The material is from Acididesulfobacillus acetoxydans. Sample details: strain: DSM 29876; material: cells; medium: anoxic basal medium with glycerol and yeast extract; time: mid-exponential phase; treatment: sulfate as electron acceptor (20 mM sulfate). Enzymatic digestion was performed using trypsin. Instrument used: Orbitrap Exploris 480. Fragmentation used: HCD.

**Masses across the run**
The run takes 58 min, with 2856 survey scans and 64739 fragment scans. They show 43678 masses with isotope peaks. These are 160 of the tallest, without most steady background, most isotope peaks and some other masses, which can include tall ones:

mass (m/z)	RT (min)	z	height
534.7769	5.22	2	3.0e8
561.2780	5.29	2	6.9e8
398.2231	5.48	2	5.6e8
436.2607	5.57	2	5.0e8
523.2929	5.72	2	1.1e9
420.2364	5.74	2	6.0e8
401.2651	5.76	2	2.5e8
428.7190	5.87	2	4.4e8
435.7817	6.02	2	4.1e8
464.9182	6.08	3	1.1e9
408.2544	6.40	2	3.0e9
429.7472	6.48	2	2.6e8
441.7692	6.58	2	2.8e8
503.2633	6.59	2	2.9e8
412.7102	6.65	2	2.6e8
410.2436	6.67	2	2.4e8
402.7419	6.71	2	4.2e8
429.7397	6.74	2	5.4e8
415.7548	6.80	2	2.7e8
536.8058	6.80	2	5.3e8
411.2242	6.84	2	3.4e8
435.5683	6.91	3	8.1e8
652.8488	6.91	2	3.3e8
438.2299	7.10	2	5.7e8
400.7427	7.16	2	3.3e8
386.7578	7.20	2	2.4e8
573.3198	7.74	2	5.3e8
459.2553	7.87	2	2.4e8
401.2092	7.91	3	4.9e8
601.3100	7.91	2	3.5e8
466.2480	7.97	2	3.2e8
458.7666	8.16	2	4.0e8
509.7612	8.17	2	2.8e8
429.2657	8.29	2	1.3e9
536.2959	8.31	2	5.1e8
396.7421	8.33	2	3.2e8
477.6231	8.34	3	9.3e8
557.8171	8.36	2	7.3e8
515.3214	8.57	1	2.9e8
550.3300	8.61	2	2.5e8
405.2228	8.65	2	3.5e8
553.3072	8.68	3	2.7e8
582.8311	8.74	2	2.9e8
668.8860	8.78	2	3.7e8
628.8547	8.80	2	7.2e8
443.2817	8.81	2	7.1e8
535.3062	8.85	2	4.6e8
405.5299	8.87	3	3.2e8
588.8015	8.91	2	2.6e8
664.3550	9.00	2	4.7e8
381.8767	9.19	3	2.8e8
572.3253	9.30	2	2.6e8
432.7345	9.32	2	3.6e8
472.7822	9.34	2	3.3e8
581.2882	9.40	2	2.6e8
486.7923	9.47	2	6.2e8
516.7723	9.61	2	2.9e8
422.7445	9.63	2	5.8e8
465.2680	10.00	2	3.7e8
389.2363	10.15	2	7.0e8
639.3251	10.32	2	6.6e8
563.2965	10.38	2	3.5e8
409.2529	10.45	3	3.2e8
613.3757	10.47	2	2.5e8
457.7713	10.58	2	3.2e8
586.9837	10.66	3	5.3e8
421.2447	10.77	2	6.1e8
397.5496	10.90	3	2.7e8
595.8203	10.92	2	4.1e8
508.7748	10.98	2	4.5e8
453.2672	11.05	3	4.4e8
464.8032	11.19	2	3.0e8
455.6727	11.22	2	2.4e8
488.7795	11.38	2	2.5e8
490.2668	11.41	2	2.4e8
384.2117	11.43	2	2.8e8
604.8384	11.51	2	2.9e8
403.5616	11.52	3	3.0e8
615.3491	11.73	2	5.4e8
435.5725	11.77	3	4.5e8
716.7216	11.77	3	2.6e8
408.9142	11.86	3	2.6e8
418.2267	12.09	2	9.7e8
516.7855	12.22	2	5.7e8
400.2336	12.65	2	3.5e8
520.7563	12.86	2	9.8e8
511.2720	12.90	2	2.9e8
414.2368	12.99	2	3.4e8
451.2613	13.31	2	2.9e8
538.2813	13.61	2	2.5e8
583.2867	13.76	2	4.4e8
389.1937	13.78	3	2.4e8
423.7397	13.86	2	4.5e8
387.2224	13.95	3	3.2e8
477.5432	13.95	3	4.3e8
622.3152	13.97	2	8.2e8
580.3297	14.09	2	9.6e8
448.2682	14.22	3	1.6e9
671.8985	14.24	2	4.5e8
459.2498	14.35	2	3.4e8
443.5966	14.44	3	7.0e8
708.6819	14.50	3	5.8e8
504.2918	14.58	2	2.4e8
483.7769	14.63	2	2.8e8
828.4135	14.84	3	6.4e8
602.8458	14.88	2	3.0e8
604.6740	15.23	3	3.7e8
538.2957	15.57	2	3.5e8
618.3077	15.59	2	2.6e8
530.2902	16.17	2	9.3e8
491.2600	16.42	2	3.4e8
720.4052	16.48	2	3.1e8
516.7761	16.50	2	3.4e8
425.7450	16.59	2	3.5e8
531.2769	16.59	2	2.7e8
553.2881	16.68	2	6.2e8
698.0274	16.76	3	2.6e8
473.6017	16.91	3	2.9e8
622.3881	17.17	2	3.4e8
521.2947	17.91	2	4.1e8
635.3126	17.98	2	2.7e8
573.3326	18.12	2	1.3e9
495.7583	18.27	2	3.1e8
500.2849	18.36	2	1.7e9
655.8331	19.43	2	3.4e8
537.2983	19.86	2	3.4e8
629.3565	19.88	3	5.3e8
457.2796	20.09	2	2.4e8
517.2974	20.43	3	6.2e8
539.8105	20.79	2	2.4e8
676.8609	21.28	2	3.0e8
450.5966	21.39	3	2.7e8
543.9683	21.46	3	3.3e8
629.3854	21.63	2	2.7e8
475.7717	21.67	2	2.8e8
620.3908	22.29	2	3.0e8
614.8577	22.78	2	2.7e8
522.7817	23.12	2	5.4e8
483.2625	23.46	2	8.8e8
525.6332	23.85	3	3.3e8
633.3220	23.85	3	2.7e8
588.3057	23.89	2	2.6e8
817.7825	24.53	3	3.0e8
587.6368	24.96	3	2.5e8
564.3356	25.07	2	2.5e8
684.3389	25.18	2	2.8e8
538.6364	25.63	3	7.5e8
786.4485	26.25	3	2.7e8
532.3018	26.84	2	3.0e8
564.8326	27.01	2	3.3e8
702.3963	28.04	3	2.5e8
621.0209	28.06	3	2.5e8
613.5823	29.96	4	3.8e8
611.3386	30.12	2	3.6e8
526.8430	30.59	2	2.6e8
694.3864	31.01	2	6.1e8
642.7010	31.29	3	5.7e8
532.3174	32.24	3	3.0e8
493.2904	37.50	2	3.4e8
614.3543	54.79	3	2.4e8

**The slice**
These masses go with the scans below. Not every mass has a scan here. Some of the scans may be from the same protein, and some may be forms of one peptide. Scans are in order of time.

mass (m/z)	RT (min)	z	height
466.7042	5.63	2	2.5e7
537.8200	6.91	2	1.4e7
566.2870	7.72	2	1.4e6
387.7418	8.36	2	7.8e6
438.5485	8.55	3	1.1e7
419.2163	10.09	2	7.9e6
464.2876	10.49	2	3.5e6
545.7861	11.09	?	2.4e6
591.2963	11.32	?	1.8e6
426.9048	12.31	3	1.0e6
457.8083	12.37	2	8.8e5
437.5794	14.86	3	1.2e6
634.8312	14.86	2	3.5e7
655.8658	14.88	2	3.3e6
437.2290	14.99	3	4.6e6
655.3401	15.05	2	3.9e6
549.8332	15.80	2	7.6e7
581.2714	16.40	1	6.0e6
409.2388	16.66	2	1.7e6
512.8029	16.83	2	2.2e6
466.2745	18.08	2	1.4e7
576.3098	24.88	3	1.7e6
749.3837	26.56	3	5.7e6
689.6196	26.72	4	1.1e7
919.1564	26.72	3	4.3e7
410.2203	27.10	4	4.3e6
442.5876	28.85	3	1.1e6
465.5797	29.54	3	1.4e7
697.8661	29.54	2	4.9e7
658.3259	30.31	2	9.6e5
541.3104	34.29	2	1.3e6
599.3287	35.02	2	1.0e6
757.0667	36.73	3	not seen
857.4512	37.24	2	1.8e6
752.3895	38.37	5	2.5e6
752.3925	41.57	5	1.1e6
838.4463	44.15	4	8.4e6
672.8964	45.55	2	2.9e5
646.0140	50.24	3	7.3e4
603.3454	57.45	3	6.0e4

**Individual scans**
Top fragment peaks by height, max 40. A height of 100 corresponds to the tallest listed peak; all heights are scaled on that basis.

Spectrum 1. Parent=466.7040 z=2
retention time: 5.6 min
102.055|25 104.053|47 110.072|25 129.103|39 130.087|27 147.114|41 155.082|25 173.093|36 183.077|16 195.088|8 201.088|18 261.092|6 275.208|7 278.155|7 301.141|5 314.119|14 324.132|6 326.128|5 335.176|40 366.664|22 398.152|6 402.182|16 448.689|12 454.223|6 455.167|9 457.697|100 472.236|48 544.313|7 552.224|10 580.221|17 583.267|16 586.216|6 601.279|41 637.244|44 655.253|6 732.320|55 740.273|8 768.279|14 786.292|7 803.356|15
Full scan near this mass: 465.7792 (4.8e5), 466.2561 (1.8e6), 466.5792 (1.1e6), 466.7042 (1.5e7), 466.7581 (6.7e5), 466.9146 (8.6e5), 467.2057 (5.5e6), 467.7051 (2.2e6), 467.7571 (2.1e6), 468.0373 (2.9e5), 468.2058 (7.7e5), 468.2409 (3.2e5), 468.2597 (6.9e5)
ID: EAMEHGMK, very high
Protein: Small ribosomal subunit protein uS11 (rpsK, A0A8S0XAN7)
Annotation: 102.055 = a(1)+, 104.053 = M immonium, 110.072 = H immonium, 129.103 = y(1)-H2O+, 130.087 = y(1)-NH3+, 147.114 = y(1)+, 173.093 = a(2)+, 183.077 = b(2)-H2O+, 195.088 = internal HG, 201.088 = b(2)+, 261.092 = internal ME, 278.155 = y(2)+, 301.141 = y(5)++, 314.119 = b(3)-H2O+, 324.132 = internal EHG, 326.128 = internal HGM, 335.176 = y(3)+, 366.664 = y(6)++, 398.152 = internal MEH, 402.182 = y(7)++, 454.223 = y(4)-H2O+, 457.697 = parent-H2O++, 472.236 = y(4)+, 580.221 = b(5)-H2O+, 583.267 = y(5)-H2O+, 601.279 = y(5)+, 637.244 = b(6)-H2O+, 655.253 = b(6)+, 732.320 = y(6)+, 768.279 = b(7)-H2O+, 786.292 = b(7)+, 803.356 = y(7)+

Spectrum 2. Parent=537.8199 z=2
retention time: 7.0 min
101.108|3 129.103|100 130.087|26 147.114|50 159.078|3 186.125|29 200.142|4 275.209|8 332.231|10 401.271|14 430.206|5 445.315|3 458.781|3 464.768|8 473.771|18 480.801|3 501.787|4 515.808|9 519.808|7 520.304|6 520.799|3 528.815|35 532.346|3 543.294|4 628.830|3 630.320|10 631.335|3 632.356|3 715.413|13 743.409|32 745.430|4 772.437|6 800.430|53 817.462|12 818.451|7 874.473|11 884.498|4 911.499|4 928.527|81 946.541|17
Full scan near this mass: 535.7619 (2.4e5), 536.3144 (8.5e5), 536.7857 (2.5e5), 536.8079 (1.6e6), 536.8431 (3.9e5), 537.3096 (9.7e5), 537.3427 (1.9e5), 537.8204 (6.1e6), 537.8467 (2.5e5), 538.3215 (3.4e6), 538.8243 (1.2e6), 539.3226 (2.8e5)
ID: TGDRLSLGKK, very high
Protein: Anaerobic nitric oxide reductase flavorubredoxin (DEACI_1566, A0A8S0WYQ5)
Annotation: 101.108 = K immonium, 129.103 = y(1)-H2O+, 130.087 = y(1)-NH3+, 147.114 = y(1)+, 159.078 = b(2)+, 186.125 = internal GK, 275.209 = y(2)+, 332.231 = y(3)+, 401.271 = y(7)++, 430.206 = b(4)+, 445.315 = y(4)+, 458.781 = y(8)++, 464.768 = b(9)++, 528.815 = parent-H2O++, 532.346 = y(5)+, 543.294 = b(5)+, 630.320 = b(6)+, 715.413 = a(7)+, 743.409 = b(7)+, 772.437 = a(8)+, 800.430 = b(8)+, 911.499 = b(9)-NH3+, 928.527 = b(9)+

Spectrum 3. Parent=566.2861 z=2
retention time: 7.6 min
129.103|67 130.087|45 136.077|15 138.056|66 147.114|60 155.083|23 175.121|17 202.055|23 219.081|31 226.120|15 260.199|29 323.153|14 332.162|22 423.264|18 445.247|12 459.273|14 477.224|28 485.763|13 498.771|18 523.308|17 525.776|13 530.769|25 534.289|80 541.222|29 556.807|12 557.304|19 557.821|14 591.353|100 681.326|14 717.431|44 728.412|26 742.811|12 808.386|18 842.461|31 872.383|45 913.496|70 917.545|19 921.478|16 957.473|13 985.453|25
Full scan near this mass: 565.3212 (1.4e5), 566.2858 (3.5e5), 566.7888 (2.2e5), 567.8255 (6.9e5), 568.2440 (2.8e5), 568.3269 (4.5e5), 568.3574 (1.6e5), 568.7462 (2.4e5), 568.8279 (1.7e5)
ID: AM[Oxidation]ANHPAYLK, very high
Protein: Alkylhydroperoxidase AhpD core domain protein (DEACI_0535, A0A8S0VW17)
Annotation: 129.103 = y(1)-H2O+, 130.087 = y(1)-NH3+, 136.077 = Y immonium, 147.114 = y(1)+, 155.083 = b(2)-CH4SO+, 219.081 = b(2)+, 226.120 = b(3)-CH4SO+, 260.199 = y(2)+, 332.162 = internal PAY, 423.264 = y(3)+, 445.247 = internal PAYL, 477.224 = b(5)-CH4SO+, 498.771 = y(9)-CH4SO++, 530.769 = y(9)++, 534.289 = parent-CH4SO++, 541.222 = b(5)+, 591.353 = y(5)+, 728.412 = y(6)+, 842.461 = y(7)+, 872.383 = b(8)+, 913.496 = y(8)+, 957.473 = a(9)+, 985.453 = b(9)+

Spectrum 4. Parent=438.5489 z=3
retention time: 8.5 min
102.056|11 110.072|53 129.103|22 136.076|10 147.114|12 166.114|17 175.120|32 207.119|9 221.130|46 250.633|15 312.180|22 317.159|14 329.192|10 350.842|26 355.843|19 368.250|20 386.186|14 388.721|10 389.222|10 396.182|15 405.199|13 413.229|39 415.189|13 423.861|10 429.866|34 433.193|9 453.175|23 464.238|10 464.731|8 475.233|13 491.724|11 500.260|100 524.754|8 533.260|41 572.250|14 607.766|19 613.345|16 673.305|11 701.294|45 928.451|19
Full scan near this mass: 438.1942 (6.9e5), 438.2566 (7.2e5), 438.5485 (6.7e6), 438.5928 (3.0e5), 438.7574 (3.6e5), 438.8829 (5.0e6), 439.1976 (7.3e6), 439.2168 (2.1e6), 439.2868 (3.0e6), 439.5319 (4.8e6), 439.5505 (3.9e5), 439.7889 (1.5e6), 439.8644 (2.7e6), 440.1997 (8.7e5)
ID: TFHGEELSTHR, very high
Protein: Anaerobic nitric oxide reductase flavorubredoxin (DEACI_1566, A0A8S0WYQ5)
Annotation: 102.056 = E immonium, 110.072 = H immonium, 175.120 = y(1)+, 207.119 = y(3)++, 221.130 = a(2)+, 250.633 = y(4)++, 312.180 = y(2)+, 355.843 = y(9)+++, 386.186 = b(3)+, 413.229 = y(3)+, 453.175 = internal HGEE, 464.731 = y(8)++, 500.260 = y(4)+, 533.260 = y(9)++, 572.250 = b(5)+, 613.345 = y(5)+, 701.294 = b(6)+, 928.451 = y(8)+

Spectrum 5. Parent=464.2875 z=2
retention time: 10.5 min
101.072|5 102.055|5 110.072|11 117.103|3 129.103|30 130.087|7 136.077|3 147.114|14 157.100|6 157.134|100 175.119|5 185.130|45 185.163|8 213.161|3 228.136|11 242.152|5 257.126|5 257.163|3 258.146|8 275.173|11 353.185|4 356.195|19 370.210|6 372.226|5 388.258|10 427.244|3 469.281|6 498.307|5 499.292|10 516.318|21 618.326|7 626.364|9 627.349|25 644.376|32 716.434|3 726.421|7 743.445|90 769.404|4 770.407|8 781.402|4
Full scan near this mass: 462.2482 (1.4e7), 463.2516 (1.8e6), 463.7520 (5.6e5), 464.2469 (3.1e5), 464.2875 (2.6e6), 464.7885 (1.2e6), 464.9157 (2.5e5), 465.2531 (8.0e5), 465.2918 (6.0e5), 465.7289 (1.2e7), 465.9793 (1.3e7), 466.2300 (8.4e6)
ID: AIVQQIQK, very high
Protein: Transcriptional regulator, AbrB domain protein (DEACI_2881, A0A8S0X6A3)
Annotation: 101.072 = Q immonium, 129.103 = y(1)-H2O+, 130.087 = y(1)-NH3+, 147.114 = y(1)+, 157.134 = a(2)+, 185.130 = b(2)+, 213.161 = internal IV, 228.136 = internal VQ, 242.152 = internal QI, 257.126 = internal QQ, 257.163 = y(2)-H2O+, 258.146 = y(2)-NH3+, 275.173 = y(2)+, 356.195 = internal VQQ, 370.210 = internal QQI, 372.226 = y(6)++, 388.258 = y(3)+, 469.281 = internal IVQQ, 498.307 = y(4)-H2O+, 499.292 = y(4)-NH3+, 516.318 = y(4)+, 627.349 = y(5)-NH3+, 644.376 = y(5)+, 726.421 = y(6)-NH3+, 743.445 = y(6)+

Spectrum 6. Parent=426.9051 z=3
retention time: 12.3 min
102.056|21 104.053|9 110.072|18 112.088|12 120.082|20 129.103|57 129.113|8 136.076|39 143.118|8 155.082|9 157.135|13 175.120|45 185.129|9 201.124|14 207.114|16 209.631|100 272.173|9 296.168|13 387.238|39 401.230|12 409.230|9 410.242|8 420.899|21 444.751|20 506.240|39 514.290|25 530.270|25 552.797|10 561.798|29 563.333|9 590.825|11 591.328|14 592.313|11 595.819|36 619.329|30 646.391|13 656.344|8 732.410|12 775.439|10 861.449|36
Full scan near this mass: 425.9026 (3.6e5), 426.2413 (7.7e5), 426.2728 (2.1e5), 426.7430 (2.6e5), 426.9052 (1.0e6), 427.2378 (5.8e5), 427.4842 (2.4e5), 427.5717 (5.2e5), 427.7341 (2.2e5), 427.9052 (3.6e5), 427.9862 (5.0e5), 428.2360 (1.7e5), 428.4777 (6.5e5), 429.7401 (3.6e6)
ID: AYRDILESRR, very high
Protein: Bacterial regulatory proteins, tetR family (DEACI_0355, A0A8S0X6F3)
Annotation: 102.056 = E immonium, 112.088 = R-NH3 immonium, 129.113 = R immonium, 136.076 = Y immonium, 175.120 = y(1)+, 207.114 = a(2)+, 209.631 = y(3)++, 387.238 = y(6)++, 401.230 = y(3)-NH3+, 420.899 = parent-H2O+++, 444.751 = y(7)++, 506.240 = b(4)+, 514.290 = y(8)-NH3++, 530.270 = y(4)-NH3+, 552.797 = b(9)++, 591.328 = a(5)+, 595.819 = y(9)-NH3++, 619.329 = b(5)+, 732.410 = b(6)+, 861.449 = b(7)+

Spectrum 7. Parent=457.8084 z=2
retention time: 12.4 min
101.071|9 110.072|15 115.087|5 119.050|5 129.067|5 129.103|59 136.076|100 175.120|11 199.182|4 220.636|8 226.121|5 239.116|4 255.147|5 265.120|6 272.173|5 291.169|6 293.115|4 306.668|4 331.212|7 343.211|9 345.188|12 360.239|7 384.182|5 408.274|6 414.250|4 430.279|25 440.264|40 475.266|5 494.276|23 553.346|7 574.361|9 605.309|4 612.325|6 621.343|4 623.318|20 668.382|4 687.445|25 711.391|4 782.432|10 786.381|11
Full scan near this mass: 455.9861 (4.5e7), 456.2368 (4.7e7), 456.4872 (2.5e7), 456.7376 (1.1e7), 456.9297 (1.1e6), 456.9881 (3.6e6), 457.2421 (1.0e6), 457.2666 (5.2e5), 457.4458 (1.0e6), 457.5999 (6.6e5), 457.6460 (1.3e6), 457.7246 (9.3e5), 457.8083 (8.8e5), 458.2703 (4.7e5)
ID: VKLAIVSGK, high
Protein: HAD-like domain protein (DEACI_0412, A0A8S0XAK5)
Annotation: 129.103 = y(1)-H2O+, 291.169 = y(3)+, 408.274 = y(8)++, 574.361 = y(6)+, 687.445 = y(7)+
Another precursor seems to contribute: RSTIYPQM[Oxidation]VGHTIAVHDGRK, 5+, precursor 457.24. Ions: 345.188 = b(3)+, 475.266 = y(4)+, 612.325 = y(5)+, 711.391 = y(6)+, 782.432 = y(7)+

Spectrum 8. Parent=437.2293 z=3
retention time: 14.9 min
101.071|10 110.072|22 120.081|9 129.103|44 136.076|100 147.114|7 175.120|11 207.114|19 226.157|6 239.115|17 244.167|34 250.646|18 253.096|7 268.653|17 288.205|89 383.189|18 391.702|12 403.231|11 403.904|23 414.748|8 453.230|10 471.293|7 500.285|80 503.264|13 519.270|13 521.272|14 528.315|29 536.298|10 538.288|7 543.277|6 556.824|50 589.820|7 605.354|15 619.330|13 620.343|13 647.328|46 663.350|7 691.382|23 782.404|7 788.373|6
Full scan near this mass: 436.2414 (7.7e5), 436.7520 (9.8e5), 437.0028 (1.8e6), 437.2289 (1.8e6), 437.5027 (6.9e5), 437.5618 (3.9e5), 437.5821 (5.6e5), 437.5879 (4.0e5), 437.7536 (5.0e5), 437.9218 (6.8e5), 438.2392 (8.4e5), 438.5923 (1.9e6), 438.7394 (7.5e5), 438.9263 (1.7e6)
ID: SFRQQYPDLR, very high
Protein: Agmatinase (DEACI_0579, A0A8S0X3B3)
Annotation: 101.071 = Q immonium, 120.081 = F immonium, 136.076 = Y immonium, 175.120 = y(1)+, 207.114 = a(2)+, 250.646 = y(4)++, 288.205 = y(2)+, 403.231 = y(3)+, 500.285 = y(4)+, 519.270 = b(4)+, 538.288 = y(8)++, 619.330 = a(5)+, 647.328 = b(5)+, 663.350 = y(5)+
Another precursor seems to contribute: KAGYTVYGINPK, 3+, precursor 437.58. Ions: 147.114 = y(1)+, 244.167 = y(2)+, 471.293 = y(4)+, 521.272 = b(5)+, 528.315 = y(5)+, 620.343 = b(6)+, 691.382 = y(6)+

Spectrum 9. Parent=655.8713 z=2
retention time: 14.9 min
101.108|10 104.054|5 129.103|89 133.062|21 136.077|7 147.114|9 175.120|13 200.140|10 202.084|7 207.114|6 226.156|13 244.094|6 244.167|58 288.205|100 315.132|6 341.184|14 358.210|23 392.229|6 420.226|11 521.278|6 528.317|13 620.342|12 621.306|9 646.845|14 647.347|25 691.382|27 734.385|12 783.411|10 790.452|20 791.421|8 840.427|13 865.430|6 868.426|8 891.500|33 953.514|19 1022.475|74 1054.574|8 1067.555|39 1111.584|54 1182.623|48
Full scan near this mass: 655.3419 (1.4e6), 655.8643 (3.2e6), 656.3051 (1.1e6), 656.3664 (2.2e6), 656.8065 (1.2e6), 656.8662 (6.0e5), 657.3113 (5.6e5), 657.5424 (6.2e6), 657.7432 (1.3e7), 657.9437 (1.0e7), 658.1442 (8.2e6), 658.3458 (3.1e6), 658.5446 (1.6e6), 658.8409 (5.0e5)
ID: KAGYTVYGINPK, high
Protein: CoA binding domain protein (DEACI_1961, A0A8S0Y2W5)
Annotation: 101.108 = a(1)+, 129.103 = y(1)-H2O+, 136.077 = Y immonium, 147.114 = y(1)+, 200.140 = b(2)+, 226.156 = y(2)-H2O+, 244.167 = y(2)+, 341.184 = y(3)-NH3+, 358.210 = y(3)+, 392.229 = a(4)+, 420.226 = b(4)+, 521.278 = b(5)+, 528.317 = y(5)+, 620.342 = b(6)+, 647.347 = parent-NH3++, 691.382 = y(6)+, 783.411 = b(7)+, 790.452 = y(7)+, 840.427 = b(8)+, 891.500 = y(8)+, 953.514 = b(9)+, 1054.574 = y(9)+, 1067.555 = b(10)+, 1111.584 = y(10)+, 1182.623 = y(11)+

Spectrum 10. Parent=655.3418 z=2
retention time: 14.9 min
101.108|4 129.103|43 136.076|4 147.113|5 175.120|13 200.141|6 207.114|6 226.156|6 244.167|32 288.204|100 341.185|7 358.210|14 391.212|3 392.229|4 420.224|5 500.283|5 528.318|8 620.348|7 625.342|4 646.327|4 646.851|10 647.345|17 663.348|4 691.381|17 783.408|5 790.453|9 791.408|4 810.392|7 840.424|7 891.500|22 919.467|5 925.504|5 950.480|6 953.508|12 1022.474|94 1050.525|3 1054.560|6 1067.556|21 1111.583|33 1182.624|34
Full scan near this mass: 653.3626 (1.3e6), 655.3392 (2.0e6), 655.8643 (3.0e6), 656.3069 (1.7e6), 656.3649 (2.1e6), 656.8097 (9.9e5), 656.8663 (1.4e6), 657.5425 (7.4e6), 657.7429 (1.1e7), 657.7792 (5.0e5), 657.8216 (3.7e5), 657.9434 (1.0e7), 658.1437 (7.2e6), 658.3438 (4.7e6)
Same neutral mass as scan 8, at another charge and at about the same time. Shared peaks include scan 8's y(1)+, y(2)+, y(4)+ and y(5)+.
ID: SFRQQYPDLR, very high
Protein: Agmatinase (DEACI_0579, A0A8S0X3B3)
Annotation: 136.076 = Y immonium, 175.120 = y(1)+, 207.114 = a(2)+, 288.204 = y(2)+, 391.212 = b(3)+, 500.283 = y(4)+, 646.327 = parent-H2O++, 663.348 = y(5)+, 791.408 = y(6)+, 810.392 = b(6)+, 919.467 = y(7)+, 1022.474 = b(8)+
Another precursor seems to contribute: KAGYTVYGINPK, 2+, precursor 655.87. Ions: 147.113 = y(1)+, 200.141 = b(2)+, 244.167 = y(2)+, 358.210 = y(3)+, 420.224 = b(4)+, 528.318 = y(5)+, 691.381 = y(6)+, 783.408 = b(7)+, 790.453 = y(7)+, 840.424 = b(8)+, 891.500 = y(8)+, 953.508 = b(9)+, 1054.560 = y(9)+, 1067.556 = b(10)+, 1111.583 = y(10)+, 1182.624 = y(11)+

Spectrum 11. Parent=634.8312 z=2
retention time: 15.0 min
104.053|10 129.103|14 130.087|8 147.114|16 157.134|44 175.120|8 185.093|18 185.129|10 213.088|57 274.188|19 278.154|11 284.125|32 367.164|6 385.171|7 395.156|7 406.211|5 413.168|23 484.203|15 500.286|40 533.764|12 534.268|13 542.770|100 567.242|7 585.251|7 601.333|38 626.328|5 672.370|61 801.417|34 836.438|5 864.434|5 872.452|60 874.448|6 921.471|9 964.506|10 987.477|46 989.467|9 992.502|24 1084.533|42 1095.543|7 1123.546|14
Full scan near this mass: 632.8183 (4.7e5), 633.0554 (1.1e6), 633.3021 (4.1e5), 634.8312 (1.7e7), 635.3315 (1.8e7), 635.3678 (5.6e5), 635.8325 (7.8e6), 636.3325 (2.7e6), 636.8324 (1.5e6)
ID: AIPDAEATPEVR, very high
Protein: Alkylhydroperoxidase AhpD core domain protein (DEACI_0535, A0A8S0VW17)
Annotation: 157.134 = a(2)+, 175.120 = y(1)+, 185.093 = internal PD-CO, 185.129 = b(2)+, 213.088 = internal PD, 274.188 = y(2)+, 284.125 = internal PDA, 413.168 = internal PDAE, 484.203 = internal PDAEA, 500.286 = y(4)+, 533.764 = y(10)-H2O++, 534.268 = y(10)-H2O++ isotope, 542.770 = y(10)++, 585.251 = internal PDAEAT, 601.333 = y(5)+, 672.370 = y(6)+, 801.417 = y(7)+, 872.452 = y(8)+, 987.477 = y(9)+, 1084.533 = y(10)+

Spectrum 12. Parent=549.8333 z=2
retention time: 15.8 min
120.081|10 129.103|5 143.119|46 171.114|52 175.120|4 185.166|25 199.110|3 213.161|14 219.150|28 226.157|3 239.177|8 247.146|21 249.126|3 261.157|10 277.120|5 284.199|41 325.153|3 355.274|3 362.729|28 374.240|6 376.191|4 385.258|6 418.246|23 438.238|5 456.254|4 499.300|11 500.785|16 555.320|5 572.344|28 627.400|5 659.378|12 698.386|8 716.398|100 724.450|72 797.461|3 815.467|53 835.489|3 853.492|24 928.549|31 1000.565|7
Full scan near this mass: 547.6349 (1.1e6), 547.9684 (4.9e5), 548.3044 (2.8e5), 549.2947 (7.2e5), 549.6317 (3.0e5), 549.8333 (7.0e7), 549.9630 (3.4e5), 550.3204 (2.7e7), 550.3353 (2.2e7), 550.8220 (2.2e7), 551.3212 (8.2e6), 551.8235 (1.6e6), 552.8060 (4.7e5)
ID: AVLVGSPTINK, very high
Protein: Anaerobic nitric oxide reductase flavorubredoxin (DEACI_1566, A0A8S0WYQ5)
Annotation: 129.103 = y(1)-H2O+, 143.119 = a(2)+, 171.114 = b(2)+, 185.166 = internal VL-CO, 199.110 = internal PT, 213.161 = internal VL, 261.157 = y(2)+, 284.199 = b(3)+, 374.240 = y(3)+, 555.320 = y(5)-NH3+, 572.344 = y(5)+, 659.378 = y(6)+, 698.386 = y(7)-H2O+, 716.398 = y(7)+, 797.461 = y(8)-H2O+, 815.467 = y(8)+, 928.549 = y(9)+
Another precursor seems to contribute: VFEPKNPLR, 2+, precursor 550.32. Ions: 175.120 = y(1)+, 247.146 = b(2)+, 376.191 = b(3)+, 385.258 = y(3)+, 499.300 = y(4)+, 627.400 = y(5)+, 724.450 = y(6)+, 853.492 = y(7)+, 1000.565 = y(8)+

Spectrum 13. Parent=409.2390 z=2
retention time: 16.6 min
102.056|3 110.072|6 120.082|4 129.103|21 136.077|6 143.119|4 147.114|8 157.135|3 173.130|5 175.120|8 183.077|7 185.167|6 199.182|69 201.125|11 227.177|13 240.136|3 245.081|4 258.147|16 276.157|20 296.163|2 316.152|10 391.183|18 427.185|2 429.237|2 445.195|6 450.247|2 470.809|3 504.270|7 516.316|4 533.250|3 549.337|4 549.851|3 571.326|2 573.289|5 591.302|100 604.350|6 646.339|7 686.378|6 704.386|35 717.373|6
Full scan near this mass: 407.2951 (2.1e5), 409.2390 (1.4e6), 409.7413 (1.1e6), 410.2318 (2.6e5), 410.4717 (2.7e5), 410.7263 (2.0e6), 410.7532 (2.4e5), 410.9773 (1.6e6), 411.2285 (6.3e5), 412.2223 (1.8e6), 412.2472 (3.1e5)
ID: LLSLDEK, very high
Protein: 5-methylthioadenosine/S-adenosylhomocysteine deaminase (mtaD, A0A8S0W4Z5)
Annotation: 102.056 = E immonium, 129.103 = y(1)-H2O+, 147.114 = y(1)+, 173.130 = internal LS-CO, 199.182 = a(2)+, 201.125 = internal LS, 227.177 = b(2)+, 245.081 = internal DE, 258.147 = y(2)-H2O+, 276.157 = y(2)+, 316.152 = internal SLD, 391.183 = y(3)+, 429.237 = internal LSLD, 445.195 = internal SLDE, 504.270 = y(4)+, 573.289 = y(5)-H2O+, 591.302 = y(5)+, 686.378 = y(6)-H2O+, 704.386 = y(6)+

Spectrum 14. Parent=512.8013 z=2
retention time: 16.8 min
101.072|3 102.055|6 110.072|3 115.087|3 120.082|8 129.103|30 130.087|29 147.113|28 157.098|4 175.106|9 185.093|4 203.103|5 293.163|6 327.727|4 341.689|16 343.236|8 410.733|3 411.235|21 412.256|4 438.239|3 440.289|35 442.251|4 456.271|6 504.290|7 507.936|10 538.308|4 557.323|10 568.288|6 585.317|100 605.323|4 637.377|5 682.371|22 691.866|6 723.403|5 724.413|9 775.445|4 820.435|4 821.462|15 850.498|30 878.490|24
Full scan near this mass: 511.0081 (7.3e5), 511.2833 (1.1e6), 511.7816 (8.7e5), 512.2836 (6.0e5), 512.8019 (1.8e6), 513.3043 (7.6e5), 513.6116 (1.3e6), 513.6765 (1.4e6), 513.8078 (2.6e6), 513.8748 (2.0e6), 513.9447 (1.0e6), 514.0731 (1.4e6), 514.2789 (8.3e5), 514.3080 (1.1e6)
ID: RLWEPPVK, very high
Protein: Aldolase-type TIM barrel (DEACI_0159, A0A8S0W9T1)
Annotation: 102.055 = E immonium, 129.103 = y(1)-H2O+, 130.087 = y(1)-NH3+, 147.113 = y(1)+, 293.163 = b(4)++, 341.689 = b(5)++, 343.236 = y(3)+, 440.289 = y(4)+, 456.271 = b(3)+, 504.290 = parent-NH3++, 557.323 = a(4)+, 568.288 = b(4)-NH3+, 585.317 = b(4)+, 682.371 = b(5)+, 850.498 = a(7)+, 878.490 = b(7)+

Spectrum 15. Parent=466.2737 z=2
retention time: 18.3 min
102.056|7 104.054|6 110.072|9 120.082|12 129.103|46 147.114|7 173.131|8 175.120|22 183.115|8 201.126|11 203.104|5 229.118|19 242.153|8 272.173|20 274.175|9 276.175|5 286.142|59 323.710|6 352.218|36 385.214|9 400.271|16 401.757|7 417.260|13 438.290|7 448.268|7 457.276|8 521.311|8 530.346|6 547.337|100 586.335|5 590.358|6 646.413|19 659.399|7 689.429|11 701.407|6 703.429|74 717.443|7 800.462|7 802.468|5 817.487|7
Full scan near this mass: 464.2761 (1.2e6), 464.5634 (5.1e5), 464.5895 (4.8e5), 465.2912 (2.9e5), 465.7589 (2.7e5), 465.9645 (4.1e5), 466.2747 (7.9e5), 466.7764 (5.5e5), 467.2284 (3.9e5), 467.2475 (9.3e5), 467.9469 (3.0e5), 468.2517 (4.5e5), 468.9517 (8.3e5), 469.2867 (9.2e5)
ID: DLGFVRPK, high
Protein: Abortive infection protein (DEACI_2850, A0A8S0X060)
Annotation: 120.082 = F immonium, 129.103 = y(1)-H2O+, 147.114 = y(1)+, 201.126 = a(2)+, 229.118 = b(2)+, 286.142 = b(3)+, 323.710 = y(5)++, 352.218 = y(6)++, 400.271 = y(3)+, 457.276 = parent-H2O++, 646.413 = y(5)+, 703.429 = y(6)+

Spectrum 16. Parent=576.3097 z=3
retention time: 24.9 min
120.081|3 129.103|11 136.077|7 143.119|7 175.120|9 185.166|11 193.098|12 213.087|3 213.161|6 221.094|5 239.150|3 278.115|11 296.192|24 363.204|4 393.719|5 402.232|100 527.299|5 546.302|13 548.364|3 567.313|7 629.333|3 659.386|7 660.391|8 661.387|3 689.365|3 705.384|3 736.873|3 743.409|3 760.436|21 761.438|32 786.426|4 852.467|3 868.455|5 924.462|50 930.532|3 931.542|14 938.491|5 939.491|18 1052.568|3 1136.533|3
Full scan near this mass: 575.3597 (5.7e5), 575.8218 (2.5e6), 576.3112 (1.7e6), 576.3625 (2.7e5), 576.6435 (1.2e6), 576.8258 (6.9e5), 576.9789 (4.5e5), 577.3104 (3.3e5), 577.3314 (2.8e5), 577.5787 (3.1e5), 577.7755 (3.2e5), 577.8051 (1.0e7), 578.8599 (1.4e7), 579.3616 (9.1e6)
ID: VRYFVSGDPDLFRR, low
Protein: Glutamate racemase (murI, A0A8S0XA50), if the peptide is right
Annotation: 120.081 = b(2)-NH3++, 136.077 = Y immonium, 175.120 = y(1)+, 213.087 = internal DP, 239.150 = b(2)-NH3+, 296.192 = y(4)++, 393.719 = y(6)-NH3++, 402.232 = y(6)++, 786.426 = y(6)-NH3+, 924.462 = b(8)+, 1136.533 = b(10)+

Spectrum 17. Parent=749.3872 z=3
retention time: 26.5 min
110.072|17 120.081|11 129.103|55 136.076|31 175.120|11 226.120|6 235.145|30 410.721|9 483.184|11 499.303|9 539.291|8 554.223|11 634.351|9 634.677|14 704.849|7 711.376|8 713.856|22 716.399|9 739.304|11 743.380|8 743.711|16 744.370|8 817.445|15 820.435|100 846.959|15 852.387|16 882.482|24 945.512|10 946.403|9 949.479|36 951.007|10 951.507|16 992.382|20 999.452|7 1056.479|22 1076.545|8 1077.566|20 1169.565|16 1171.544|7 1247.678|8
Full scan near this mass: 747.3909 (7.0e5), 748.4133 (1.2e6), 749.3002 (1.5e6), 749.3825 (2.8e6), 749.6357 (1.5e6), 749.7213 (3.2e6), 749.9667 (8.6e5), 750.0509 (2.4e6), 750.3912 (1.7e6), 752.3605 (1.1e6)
ID: DTEHAANLFGLKEPGNIYTR, very high
Protein: O-succinylhomoserine sulfhydrylase (DEACI_1036, A0A8S0VW37)
Annotation: 110.072 = H immonium, 120.081 = F immonium, 136.076 = Y immonium, 175.120 = y(1)+, 410.721 = y(7)++, 483.184 = b(4)+, 539.291 = y(9)++, 554.223 = b(5)+, 704.849 = b(13)-H2O++, 713.856 = b(13)++, 739.304 = b(7)+, 743.380 = parent-H2O+++, 743.711 = parent-NH3+++, 820.435 = y(7)+, 846.959 = y(15)++, 852.387 = b(8)+, 882.482 = y(16)++, 949.479 = y(8)+, 951.007 = y(17)++, 951.507 = y(17)++ isotope, 999.452 = b(9)+, 1056.479 = b(10)+, 1077.566 = y(9)+, 1169.565 = b(11)+, 1247.678 = y(11)+

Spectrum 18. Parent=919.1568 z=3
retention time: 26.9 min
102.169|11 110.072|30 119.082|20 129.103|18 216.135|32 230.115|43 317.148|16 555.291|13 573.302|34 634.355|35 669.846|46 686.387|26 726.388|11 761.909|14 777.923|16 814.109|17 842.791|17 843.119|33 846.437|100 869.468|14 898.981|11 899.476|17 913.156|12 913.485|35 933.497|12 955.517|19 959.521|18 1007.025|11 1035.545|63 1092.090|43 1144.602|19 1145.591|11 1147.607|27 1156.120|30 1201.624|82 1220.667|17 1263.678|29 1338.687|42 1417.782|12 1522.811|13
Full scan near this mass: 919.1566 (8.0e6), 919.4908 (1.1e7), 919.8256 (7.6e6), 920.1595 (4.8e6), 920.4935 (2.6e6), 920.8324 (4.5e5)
ID: TQSKQLGFETIALHGGQIPDSATLSR, very high
Protein: O-succinylhomoserine sulfhydrylase (DEACI_1036, A0A8S0VW37)
Annotation: 110.072 = H immonium, 216.135 = internal SK, 230.115 = b(2)+, 317.148 = b(3)+, 555.291 = b(5)-H2O+, 573.302 = b(5)+, 634.355 = y(6)+, 669.846 = y(13)++, 686.387 = b(6)+, 726.388 = y(14)++, 761.909 = y(15)++, 777.923 = b(14)++, 842.791 = y(24)+++, 843.119 = y(24)+++ isotope, 846.437 = y(8)+, 898.981 = b(17)++, 899.476 = b(17)++ isotope, 913.156 = parent-H2O+++, 913.485 = parent-NH3+++, 933.497 = y(18)++, 955.517 = b(18)++, 959.521 = y(9)+, 1007.025 = y(19)++, 1035.545 = y(20)++, 1092.090 = y(21)++, 1144.602 = y(11)+, 1147.607 = y(22)-NH3++, 1156.120 = y(22)++, 1201.624 = y(12)+, 1263.678 = y(24)++, 1338.687 = y(13)+, 1417.782 = b(13)+, 1522.811 = y(15)+

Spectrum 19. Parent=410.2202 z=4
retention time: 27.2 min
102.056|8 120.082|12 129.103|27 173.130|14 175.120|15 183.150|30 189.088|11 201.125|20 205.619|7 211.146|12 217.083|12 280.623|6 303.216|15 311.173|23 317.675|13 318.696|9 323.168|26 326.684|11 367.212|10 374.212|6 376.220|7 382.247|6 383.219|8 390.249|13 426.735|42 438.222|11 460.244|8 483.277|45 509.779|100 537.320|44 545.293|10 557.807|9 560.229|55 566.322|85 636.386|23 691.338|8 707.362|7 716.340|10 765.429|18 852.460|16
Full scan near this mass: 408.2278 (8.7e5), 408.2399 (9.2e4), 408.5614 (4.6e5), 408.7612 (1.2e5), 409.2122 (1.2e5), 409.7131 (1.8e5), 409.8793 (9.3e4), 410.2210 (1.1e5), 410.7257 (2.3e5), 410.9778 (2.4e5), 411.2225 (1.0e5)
ID: SDKNDILSEVFKSR, very high
Protein: Anaerobic nitric oxide reductase flavorubredoxin (DEACI_1566, A0A8S0WYQ5)
Annotation: 102.056 = E immonium, 120.082 = F immonium, 175.120 = y(1)+, 280.623 = b(5)++, 318.696 = y(5)++, 374.212 = y(6)-H2O++, 383.219 = y(6)++, 390.249 = y(3)+, 426.735 = y(7)++, 483.277 = y(8)++, 537.320 = y(4)+, 560.229 = b(5)+, 636.386 = y(5)+, 765.429 = y(6)+, 852.460 = y(7)+

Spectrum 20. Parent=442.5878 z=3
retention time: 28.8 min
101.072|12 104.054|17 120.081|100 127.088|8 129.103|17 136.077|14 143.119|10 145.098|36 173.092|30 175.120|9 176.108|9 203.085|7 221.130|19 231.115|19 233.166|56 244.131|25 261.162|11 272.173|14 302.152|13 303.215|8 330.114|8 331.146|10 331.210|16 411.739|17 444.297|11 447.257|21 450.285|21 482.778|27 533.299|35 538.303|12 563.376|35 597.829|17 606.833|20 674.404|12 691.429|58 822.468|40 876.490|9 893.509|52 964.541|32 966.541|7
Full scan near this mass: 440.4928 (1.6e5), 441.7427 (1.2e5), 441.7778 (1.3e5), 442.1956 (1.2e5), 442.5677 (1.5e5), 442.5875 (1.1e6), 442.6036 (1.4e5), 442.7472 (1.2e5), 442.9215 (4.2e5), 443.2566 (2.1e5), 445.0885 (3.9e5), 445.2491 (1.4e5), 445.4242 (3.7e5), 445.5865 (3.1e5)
ID: IFTAAMQLFRK, very high
Protein: Bacterial regulatory proteins, tetR family (DEACI_0355, A0A8S0X6F3)
Annotation: 101.072 = Q immonium, 104.054 = M immonium, 120.081 = F immonium, 129.103 = y(1)-H2O+, 145.098 = internal TA-CO, 173.092 = internal TA, 203.085 = internal AM, 233.166 = a(2)+, 244.131 = internal TAA, 261.162 = b(2)+, 303.215 = y(2)+, 331.146 = internal AMQ, 411.739 = y(6)++, 447.257 = y(7)++, 450.285 = y(3)+, 482.778 = y(8)++, 533.299 = y(9)++, 563.376 = y(4)+, 597.829 = y(10)-H2O++, 606.833 = y(10)++, 674.404 = y(5)-NH3+, 691.429 = y(5)+, 822.468 = y(6)+, 876.490 = y(7)-NH3+, 893.509 = y(7)+, 964.541 = y(8)+

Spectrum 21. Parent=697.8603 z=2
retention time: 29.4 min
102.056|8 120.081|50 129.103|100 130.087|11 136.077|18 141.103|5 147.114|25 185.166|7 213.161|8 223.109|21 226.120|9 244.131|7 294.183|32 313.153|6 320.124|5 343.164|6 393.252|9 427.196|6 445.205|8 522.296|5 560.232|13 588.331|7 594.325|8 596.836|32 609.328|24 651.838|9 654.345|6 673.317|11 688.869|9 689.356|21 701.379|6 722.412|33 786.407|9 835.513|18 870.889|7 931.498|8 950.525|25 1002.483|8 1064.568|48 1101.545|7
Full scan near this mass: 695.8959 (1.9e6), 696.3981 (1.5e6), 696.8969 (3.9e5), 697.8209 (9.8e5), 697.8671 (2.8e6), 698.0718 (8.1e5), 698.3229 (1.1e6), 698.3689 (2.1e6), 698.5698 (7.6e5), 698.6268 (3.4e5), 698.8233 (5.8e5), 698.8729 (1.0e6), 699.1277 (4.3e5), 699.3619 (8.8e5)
Relative to scan 19, this peptide measures about 243.15 Da lighter. Recurring here: scan 19's b(5)+. Shifted by that mass: that scan's y(6)+ to 522.296 (y(4)+ here), y(7)+ to 609.328 (y(5)+ here).
ID: SDKNDILSEVFK, high
Protein: Anaerobic nitric oxide reductase flavorubredoxin (DEACI_1566, A0A8S0WYQ5)
Annotation: 102.056 = E immonium, 120.081 = F immonium, 129.103 = y(1)-H2O+, 130.087 = y(1)-NH3+, 147.114 = y(1)+, 244.131 = internal DK, 294.183 = y(2)+, 313.153 = b(3)-H2O+, 343.164 = internal NDI, 393.252 = y(3)+, 427.196 = b(4)-H2O+, 445.205 = b(4)+, 522.296 = y(4)+, 560.232 = b(5)+, 596.836 = y(10)++, 609.328 = y(5)+, 654.345 = y(11)++, 673.317 = b(6)+, 689.356 = parent-NH3++, 722.412 = y(6)+, 786.407 = b(7)+, 950.525 = y(8)+, 1002.483 = b(9)+, 1064.568 = y(9)+, 1101.545 = b(10)+

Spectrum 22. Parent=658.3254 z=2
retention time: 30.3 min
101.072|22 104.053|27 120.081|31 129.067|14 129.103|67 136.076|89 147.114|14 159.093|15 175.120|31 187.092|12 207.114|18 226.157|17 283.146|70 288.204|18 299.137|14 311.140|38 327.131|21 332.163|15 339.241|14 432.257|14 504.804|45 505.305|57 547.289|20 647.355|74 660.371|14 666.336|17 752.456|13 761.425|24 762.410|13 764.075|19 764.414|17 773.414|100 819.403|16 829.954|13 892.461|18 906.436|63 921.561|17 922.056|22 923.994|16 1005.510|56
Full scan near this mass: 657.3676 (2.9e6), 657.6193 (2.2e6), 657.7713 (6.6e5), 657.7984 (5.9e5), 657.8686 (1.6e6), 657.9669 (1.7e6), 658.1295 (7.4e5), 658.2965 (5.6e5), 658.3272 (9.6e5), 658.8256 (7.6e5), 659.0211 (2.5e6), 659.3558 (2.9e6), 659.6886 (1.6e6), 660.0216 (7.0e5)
ID: YFVSGDPDLFR, very high
Protein: Glutamate racemase (murI, A0A8S0XA50)
Annotation: 120.081 = F immonium, 136.076 = Y immonium, 175.120 = y(1)+, 283.146 = a(2)+, 311.140 = b(2)+, 647.355 = y(5)+, 819.403 = y(7)+, 906.436 = y(8)+, 1005.510 = y(9)+

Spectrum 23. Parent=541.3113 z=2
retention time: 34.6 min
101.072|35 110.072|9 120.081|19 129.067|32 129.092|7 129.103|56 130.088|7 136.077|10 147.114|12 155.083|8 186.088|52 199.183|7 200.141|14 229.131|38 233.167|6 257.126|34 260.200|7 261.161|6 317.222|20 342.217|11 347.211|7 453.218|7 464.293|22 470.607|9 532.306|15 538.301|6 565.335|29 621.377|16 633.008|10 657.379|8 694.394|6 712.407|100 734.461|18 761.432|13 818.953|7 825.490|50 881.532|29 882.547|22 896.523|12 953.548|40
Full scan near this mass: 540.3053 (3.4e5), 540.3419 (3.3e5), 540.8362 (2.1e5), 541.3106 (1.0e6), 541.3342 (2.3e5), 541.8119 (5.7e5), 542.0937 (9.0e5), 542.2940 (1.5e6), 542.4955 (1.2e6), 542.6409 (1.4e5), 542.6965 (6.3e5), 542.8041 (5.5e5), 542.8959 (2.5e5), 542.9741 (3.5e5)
ID: GAGAIFTFGLK, very high
Protein: O-succinylhomoserine sulfhydrylase (DEACI_1036, A0A8S0VW37)
Annotation: 101.072 = a(2)+, 120.081 = F immonium, 129.067 = b(2)+, 129.103 = y(1)-H2O+, 130.088 = y(1)-NH3+, 147.114 = y(1)+, 186.088 = b(3)+, 229.131 = a(4)+, 233.167 = internal IF-CO, 257.126 = b(4)+, 260.200 = y(2)+, 261.161 = internal IF, 317.222 = y(3)+, 453.218 = internal FTFG, 464.293 = y(4)+, 532.306 = parent-H2O++, 565.335 = y(5)+, 694.394 = y(6)-H2O+, 712.407 = y(6)+, 825.490 = y(7)+, 896.523 = y(8)+, 953.548 = y(9)+

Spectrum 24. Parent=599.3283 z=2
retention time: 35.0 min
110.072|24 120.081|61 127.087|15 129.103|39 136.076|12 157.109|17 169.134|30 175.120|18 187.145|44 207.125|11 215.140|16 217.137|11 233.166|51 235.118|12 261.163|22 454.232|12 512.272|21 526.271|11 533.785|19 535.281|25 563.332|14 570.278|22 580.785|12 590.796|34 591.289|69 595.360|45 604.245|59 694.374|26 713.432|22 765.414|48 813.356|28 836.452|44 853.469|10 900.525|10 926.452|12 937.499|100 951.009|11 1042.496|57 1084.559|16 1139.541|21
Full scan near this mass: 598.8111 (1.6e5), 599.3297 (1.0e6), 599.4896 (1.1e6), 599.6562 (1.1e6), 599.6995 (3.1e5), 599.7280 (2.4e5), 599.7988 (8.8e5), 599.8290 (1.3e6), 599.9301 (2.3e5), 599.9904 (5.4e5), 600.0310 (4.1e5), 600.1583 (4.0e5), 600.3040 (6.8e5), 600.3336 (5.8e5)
Against scan 20, this peptide measures about 128.10 Da lighter. The peaks in common include scan 20's b(2)+. Shifted by that mass: scan 20's y(2)+ to 175.120 (y(1)+ here), y(5)+ to 563.332 (y(4)+ here), y(6)+ to 694.374 (y(5)+ here), y(7)+ to 765.414 (y(6)+ here), y(8)+ to 836.452 (y(7)+ here).
ID: IFTAAMQLFR, very high
Protein: Bacterial regulatory proteins, tetR family (DEACI_0355, A0A8S0X6F3)
Annotation: 120.081 = F immonium, 157.109 = y(1)-H2O+, 175.120 = y(1)+, 233.166 = a(2)+, 261.163 = b(2)+, 533.785 = y(9)-H2O++, 563.332 = y(4)+, 694.374 = y(5)+, 765.414 = y(6)+, 836.452 = y(7)+, 937.499 = y(8)+, 1084.559 = y(9)+

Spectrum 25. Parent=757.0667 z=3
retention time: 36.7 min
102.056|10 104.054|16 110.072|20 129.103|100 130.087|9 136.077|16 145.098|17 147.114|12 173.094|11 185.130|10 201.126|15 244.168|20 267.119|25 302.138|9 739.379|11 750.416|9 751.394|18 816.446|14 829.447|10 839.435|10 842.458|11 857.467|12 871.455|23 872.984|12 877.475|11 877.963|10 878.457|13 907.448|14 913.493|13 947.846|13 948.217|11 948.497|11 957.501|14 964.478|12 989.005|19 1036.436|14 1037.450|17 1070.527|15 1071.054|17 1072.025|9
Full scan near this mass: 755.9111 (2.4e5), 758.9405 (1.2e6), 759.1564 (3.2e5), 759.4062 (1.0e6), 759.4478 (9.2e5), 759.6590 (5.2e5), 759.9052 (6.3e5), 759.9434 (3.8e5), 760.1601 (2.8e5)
ID: unassigned

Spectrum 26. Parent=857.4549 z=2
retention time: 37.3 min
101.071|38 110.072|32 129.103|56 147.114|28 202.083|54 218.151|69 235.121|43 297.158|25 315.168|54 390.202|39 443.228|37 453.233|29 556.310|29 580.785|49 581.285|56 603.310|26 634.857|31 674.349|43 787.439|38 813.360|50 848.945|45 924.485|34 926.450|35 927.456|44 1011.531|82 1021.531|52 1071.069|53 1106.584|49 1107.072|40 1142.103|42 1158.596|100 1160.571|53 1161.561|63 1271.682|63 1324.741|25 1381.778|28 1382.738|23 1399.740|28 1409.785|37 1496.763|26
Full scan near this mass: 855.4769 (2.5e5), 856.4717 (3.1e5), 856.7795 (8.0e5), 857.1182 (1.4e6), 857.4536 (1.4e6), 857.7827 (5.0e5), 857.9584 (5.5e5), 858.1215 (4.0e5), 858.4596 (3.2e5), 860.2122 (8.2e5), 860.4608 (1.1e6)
ID: NSLQLFSHLANVGDAK, very high
Protein: O-succinylhomoserine sulfhydrylase (DEACI_1036, A0A8S0VW37)
Annotation: 101.071 = Q immonium, 110.072 = H immonium, 129.103 = y(1)-H2O+, 147.114 = y(1)+, 202.083 = b(2)+, 218.151 = y(2)+, 297.158 = b(3)-H2O+, 315.168 = b(3)+, 390.202 = y(4)+, 443.228 = b(4)+, 556.310 = b(5)+, 603.310 = y(6)+, 674.349 = y(7)+, 787.439 = y(8)+, 848.945 = parent-NH3++, 924.485 = y(9)+, 1011.531 = y(10)+, 1158.596 = y(11)+, 1271.682 = y(12)+, 1399.740 = y(13)+, 1496.763 = b(14)+

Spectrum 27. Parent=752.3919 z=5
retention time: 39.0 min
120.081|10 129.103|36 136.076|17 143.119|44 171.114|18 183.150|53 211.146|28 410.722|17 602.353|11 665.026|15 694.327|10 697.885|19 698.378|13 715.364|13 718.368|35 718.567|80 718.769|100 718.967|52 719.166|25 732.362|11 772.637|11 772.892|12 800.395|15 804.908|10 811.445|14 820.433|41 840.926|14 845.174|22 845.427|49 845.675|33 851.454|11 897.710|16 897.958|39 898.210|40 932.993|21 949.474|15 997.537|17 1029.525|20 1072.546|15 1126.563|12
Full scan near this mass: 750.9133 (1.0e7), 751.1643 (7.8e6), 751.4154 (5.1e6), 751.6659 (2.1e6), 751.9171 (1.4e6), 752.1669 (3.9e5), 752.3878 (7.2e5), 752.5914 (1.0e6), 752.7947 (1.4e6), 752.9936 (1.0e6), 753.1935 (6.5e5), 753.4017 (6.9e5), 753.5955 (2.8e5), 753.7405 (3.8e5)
Against scan 17, the neutral mass is about 1511.78 Da heavier. Recurring here: scan 17's y(7)+, y(7)++ and y(8)+.
ID: AVPIYQTSSYVFRDTEHAANLFGLKEPGNIYTR, low
Protein: O-succinylhomoserine sulfhydrylase (DEACI_1036, A0A8S0VW37), if the peptide is right
Annotation: 120.081 = F immonium, 136.076 = Y immonium, 143.119 = a(2)+, 171.114 = b(2)+, 410.722 = y(7)++, 697.885 = y(12)++, 718.368 = y(31)^5, 718.567 = y(31)^5 isotope, 718.769 = y(31)^5 2nd isotope, 718.967 = y(31)^5 3rd isotope, 811.445 = y(14)++, 820.433 = y(7)+, 949.474 = y(8)+, 1029.525 = y(27)+++, 1126.563 = y(29)+++

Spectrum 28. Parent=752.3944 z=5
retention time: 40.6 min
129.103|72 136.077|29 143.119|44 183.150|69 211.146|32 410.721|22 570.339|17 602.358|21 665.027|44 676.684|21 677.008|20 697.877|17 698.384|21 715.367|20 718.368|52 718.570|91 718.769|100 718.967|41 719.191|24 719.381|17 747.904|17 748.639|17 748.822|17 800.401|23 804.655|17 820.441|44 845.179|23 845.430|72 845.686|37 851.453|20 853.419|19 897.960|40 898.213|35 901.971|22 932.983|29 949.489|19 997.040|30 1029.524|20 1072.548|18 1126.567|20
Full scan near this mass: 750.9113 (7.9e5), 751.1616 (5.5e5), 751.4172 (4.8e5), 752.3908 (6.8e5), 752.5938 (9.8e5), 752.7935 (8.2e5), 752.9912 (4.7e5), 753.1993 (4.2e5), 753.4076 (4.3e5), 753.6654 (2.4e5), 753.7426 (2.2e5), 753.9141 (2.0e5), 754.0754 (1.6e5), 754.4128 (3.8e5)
Compared with scan 17, the neutral mass is about 1511.80 Da heavier. Recurring here: that scan's y(7)+, y(7)++ and y(8)+.
ID: AVPIYQTSSYVFRDTEHAANLFGLKEPGNIYTR, low
Protein: O-succinylhomoserine sulfhydrylase (DEACI_1036, A0A8S0VW37), if the peptide is right
Annotation: 136.077 = Y immonium, 143.119 = a(2)+, 410.721 = y(7)++, 697.877 = y(12)++, 698.384 = y(12)++ isotope, 718.368 = y(31)^5, 718.570 = y(31)^5 isotope, 718.769 = y(31)^5 2nd isotope, 718.967 = y(31)^5 3rd isotope, 747.904 = b(13)-H2O++, 820.441 = y(7)+, 949.489 = y(8)+, 1029.524 = y(27)+++, 1126.567 = y(29)+++

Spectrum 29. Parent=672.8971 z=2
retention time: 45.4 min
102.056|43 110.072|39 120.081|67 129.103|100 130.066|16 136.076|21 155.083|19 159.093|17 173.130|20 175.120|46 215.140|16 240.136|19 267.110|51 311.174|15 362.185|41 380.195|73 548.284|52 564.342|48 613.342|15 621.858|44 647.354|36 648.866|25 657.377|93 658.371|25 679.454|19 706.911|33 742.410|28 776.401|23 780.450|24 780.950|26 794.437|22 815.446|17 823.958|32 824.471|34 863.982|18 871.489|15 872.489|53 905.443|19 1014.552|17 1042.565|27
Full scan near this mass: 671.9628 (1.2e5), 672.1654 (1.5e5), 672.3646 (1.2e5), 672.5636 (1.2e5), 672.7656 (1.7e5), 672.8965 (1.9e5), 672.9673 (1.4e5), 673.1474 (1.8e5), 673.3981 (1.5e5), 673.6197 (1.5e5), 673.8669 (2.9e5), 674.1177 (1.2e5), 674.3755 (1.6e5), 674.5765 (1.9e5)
ID: no peptide assigned

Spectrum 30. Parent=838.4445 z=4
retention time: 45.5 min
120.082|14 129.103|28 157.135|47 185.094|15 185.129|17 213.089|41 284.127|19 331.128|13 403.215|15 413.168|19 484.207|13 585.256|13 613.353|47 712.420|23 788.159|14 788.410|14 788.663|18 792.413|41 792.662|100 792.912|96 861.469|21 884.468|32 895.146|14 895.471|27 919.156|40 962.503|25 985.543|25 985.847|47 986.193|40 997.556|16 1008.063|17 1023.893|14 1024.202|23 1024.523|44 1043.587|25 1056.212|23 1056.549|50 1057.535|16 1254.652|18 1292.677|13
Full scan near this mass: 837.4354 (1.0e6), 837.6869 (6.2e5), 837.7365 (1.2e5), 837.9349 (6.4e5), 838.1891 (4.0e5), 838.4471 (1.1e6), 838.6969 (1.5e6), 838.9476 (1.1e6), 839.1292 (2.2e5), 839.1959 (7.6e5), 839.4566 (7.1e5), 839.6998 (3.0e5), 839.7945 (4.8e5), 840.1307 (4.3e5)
ID: AIPDAEATPEVRQMFAQLKEQLGDVPLPMR, high
Protein: Alkylhydroperoxidase AhpD core domain protein (DEACI_0535, A0A8S0VW17)
Annotation: 120.082 = F immonium, 157.135 = a(2)+, 185.129 = b(2)+, 284.127 = internal PDA, 403.215 = y(3)+, 413.168 = internal PDAE, 484.207 = internal PDAEA, 585.256 = internal PDAEAT, 613.353 = y(5)+, 712.420 = y(6)+, 792.413 = y(28)++++, 792.662 = y(28)++++ isotope, 792.912 = y(28)++++ 2nd isotope, 861.469 = y(22)+++, 884.468 = y(8)+, 895.146 = y(23)+++, 997.556 = y(9)+, 1056.212 = y(28)+++, 1056.549 = y(28)+++ isotope, 1254.652 = y(11)+

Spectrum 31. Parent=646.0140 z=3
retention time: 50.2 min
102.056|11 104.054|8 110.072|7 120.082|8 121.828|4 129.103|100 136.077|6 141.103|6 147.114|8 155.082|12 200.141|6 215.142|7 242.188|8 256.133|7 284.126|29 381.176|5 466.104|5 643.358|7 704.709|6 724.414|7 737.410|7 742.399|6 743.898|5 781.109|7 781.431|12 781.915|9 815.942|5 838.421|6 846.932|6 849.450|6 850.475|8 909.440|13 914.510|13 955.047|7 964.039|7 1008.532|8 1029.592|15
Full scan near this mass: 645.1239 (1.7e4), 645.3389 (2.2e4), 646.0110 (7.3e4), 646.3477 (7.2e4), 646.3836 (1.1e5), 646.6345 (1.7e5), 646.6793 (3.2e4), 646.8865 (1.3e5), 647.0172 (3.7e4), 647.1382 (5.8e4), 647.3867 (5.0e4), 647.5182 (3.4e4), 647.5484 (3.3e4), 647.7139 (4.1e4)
ID: none found

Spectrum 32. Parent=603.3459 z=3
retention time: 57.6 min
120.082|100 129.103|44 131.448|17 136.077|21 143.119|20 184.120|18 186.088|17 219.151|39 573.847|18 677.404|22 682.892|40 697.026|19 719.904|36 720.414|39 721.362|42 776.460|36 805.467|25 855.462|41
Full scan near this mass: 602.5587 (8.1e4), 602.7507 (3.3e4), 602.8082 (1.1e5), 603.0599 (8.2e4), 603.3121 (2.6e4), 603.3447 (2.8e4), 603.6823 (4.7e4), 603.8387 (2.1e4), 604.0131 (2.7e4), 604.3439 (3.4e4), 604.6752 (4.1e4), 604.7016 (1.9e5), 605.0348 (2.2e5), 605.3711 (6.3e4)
ID: GAGAIFTFGLKGGVKEGAK, low
Protein: O-succinylhomoserine sulfhydrylase (DEACI_1036, A0A8S0VW37), if the peptide is right
Annotation: 120.082 = F immonium, 129.103 = y(1)-H2O+, 186.088 = b(3)+, 719.904 = y(14)++, 776.460 = y(15)++

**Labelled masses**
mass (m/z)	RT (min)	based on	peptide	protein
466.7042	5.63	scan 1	EAMEHGMK	rpsK
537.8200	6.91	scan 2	TGDRLSLGKK	Anaerobic nitric oxide reductase flavorubredoxin (A0A8S0WYQ5)
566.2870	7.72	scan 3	AM[Oxidation]ANHPAYLK	Alkylhydroperoxidase AhpD core domain protein (A0A8S0VW17)
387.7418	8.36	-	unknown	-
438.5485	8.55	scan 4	TFHGEELSTHR	Anaerobic nitric oxide reductase flavorubredoxin (A0A8S0WYQ5)
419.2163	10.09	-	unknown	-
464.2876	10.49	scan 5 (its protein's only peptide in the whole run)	AIVQQIQK	Transcriptional regulator, AbrB domain protein (A0A8S0X6A3) (rests on one peptide)
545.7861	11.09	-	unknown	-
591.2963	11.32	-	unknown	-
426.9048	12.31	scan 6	AYRDILESRR	Bacterial regulatory proteins, tetR family (A0A8S0X6F3)
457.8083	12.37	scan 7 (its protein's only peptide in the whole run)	VKLAIVSGK	HAD-like domain protein (A0A8S0XAK5) (rests on one peptide)
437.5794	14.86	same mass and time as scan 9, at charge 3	KAGYTVYGINPK	CoA binding domain protein (A0A8S0Y2W5)
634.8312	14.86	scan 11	AIPDAEATPEVR	Alkylhydroperoxidase AhpD core domain protein (A0A8S0VW17)
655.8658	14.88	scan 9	KAGYTVYGINPK	CoA binding domain protein (A0A8S0Y2W5)
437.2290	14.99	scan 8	SFRQQYPDLR	Agmatinase (A0A8S0X3B3)
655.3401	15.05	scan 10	SFRQQYPDLR	Agmatinase (A0A8S0X3B3)
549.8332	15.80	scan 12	AVLVGSPTINK	Anaerobic nitric oxide reductase flavorubredoxin (A0A8S0WYQ5)
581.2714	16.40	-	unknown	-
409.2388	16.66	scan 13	LLSLDEK	mtaD
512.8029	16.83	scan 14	RLWEPPVK	Aldolase-type TIM barrel (A0A8S0W9T1)
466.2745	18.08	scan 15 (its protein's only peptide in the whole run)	DLGFVRPK	Abortive infection protein (A0A8S0X060) (rests on one peptide)
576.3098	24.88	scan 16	VRYFVSGDPDLFRR (uncertain)	murI, if the peptide is right
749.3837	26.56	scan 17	DTEHAANLFGLKEPGNIYTR	O-succinylhomoserine sulfhydrylase (A0A8S0VW37)
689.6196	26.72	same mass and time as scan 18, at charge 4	TQSKQLGFETIALHGGQIPDSATLSR	O-succinylhomoserine sulfhydrylase (A0A8S0VW37)
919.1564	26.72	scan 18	TQSKQLGFETIALHGGQIPDSATLSR	O-succinylhomoserine sulfhydrylase (A0A8S0VW37)
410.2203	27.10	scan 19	SDKNDILSEVFKSR	Anaerobic nitric oxide reductase flavorubredoxin (A0A8S0WYQ5)
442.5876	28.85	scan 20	IFTAAMQLFRK	Bacterial regulatory proteins, tetR family (A0A8S0X6F3)
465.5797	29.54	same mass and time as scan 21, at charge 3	SDKNDILSEVFK	Anaerobic nitric oxide reductase flavorubredoxin (A0A8S0WYQ5)
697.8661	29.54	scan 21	SDKNDILSEVFK	Anaerobic nitric oxide reductase flavorubredoxin (A0A8S0WYQ5)
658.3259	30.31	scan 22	YFVSGDPDLFR	murI
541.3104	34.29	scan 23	GAGAIFTFGLK	O-succinylhomoserine sulfhydrylase (A0A8S0VW37)
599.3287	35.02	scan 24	IFTAAMQLFR	Bacterial regulatory proteins, tetR family (A0A8S0X6F3)
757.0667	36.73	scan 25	unknown	-
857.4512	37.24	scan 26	NSLQLFSHLANVGDAK	O-succinylhomoserine sulfhydrylase (A0A8S0VW37)
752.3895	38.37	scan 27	AVPIYQTSSYVFRDTEHAANLFGLKEPGNIYTR (uncertain)	O-succinylhomoserine sulfhydrylase (A0A8S0VW37), if the peptide is right
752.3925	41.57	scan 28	AVPIYQTSSYVFRDTEHAANLFGLKEPGNIYTR (uncertain)	O-succinylhomoserine sulfhydrylase (A0A8S0VW37), if the peptide is right
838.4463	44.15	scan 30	AIPDAEATPEVRQMFAQLKEQLGDVPLPMR	Alkylhydroperoxidase AhpD core domain protein (A0A8S0VW17)
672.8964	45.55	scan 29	unknown	-
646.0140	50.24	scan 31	unknown	-
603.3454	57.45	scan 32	GAGAIFTFGLKGGVKEGAK (uncertain)	O-succinylhomoserine sulfhydrylase (A0A8S0VW37), if the peptide is right

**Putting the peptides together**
- Scans 2, 4, 12, 19 and 21: 5 peptides of Anaerobic nitric oxide reductase flavorubredoxin (DEACI_1566, A0A8S0WYQ5). These scans cover residues 21-31, 125-134 and 291-315 of its 396 residues.
- Scans 3, 11 and 30: 3 peptides of Alkylhydroperoxidase AhpD core domain protein (DEACI_0535, A0A8S0VW17). These scans cover residues 6-45 of its 125 residues.
- Scans 6, 20 and 24: 3 peptides of Bacterial regulatory proteins, tetR family (DEACI_0355, A0A8S0X6F3). These scans cover residues 18-28 and 68-77 of its 193 residues.
- Scans 17, 18, 23 and 26: 4 peptides of O-succinylhomoserine sulfhydrylase (DEACI_1036, A0A8S0VW37). These scans cover residues 2-27, 41-60, 339-349 and 360-375 of its 429 residues. Scans 27, 28 and 32 may belong here too.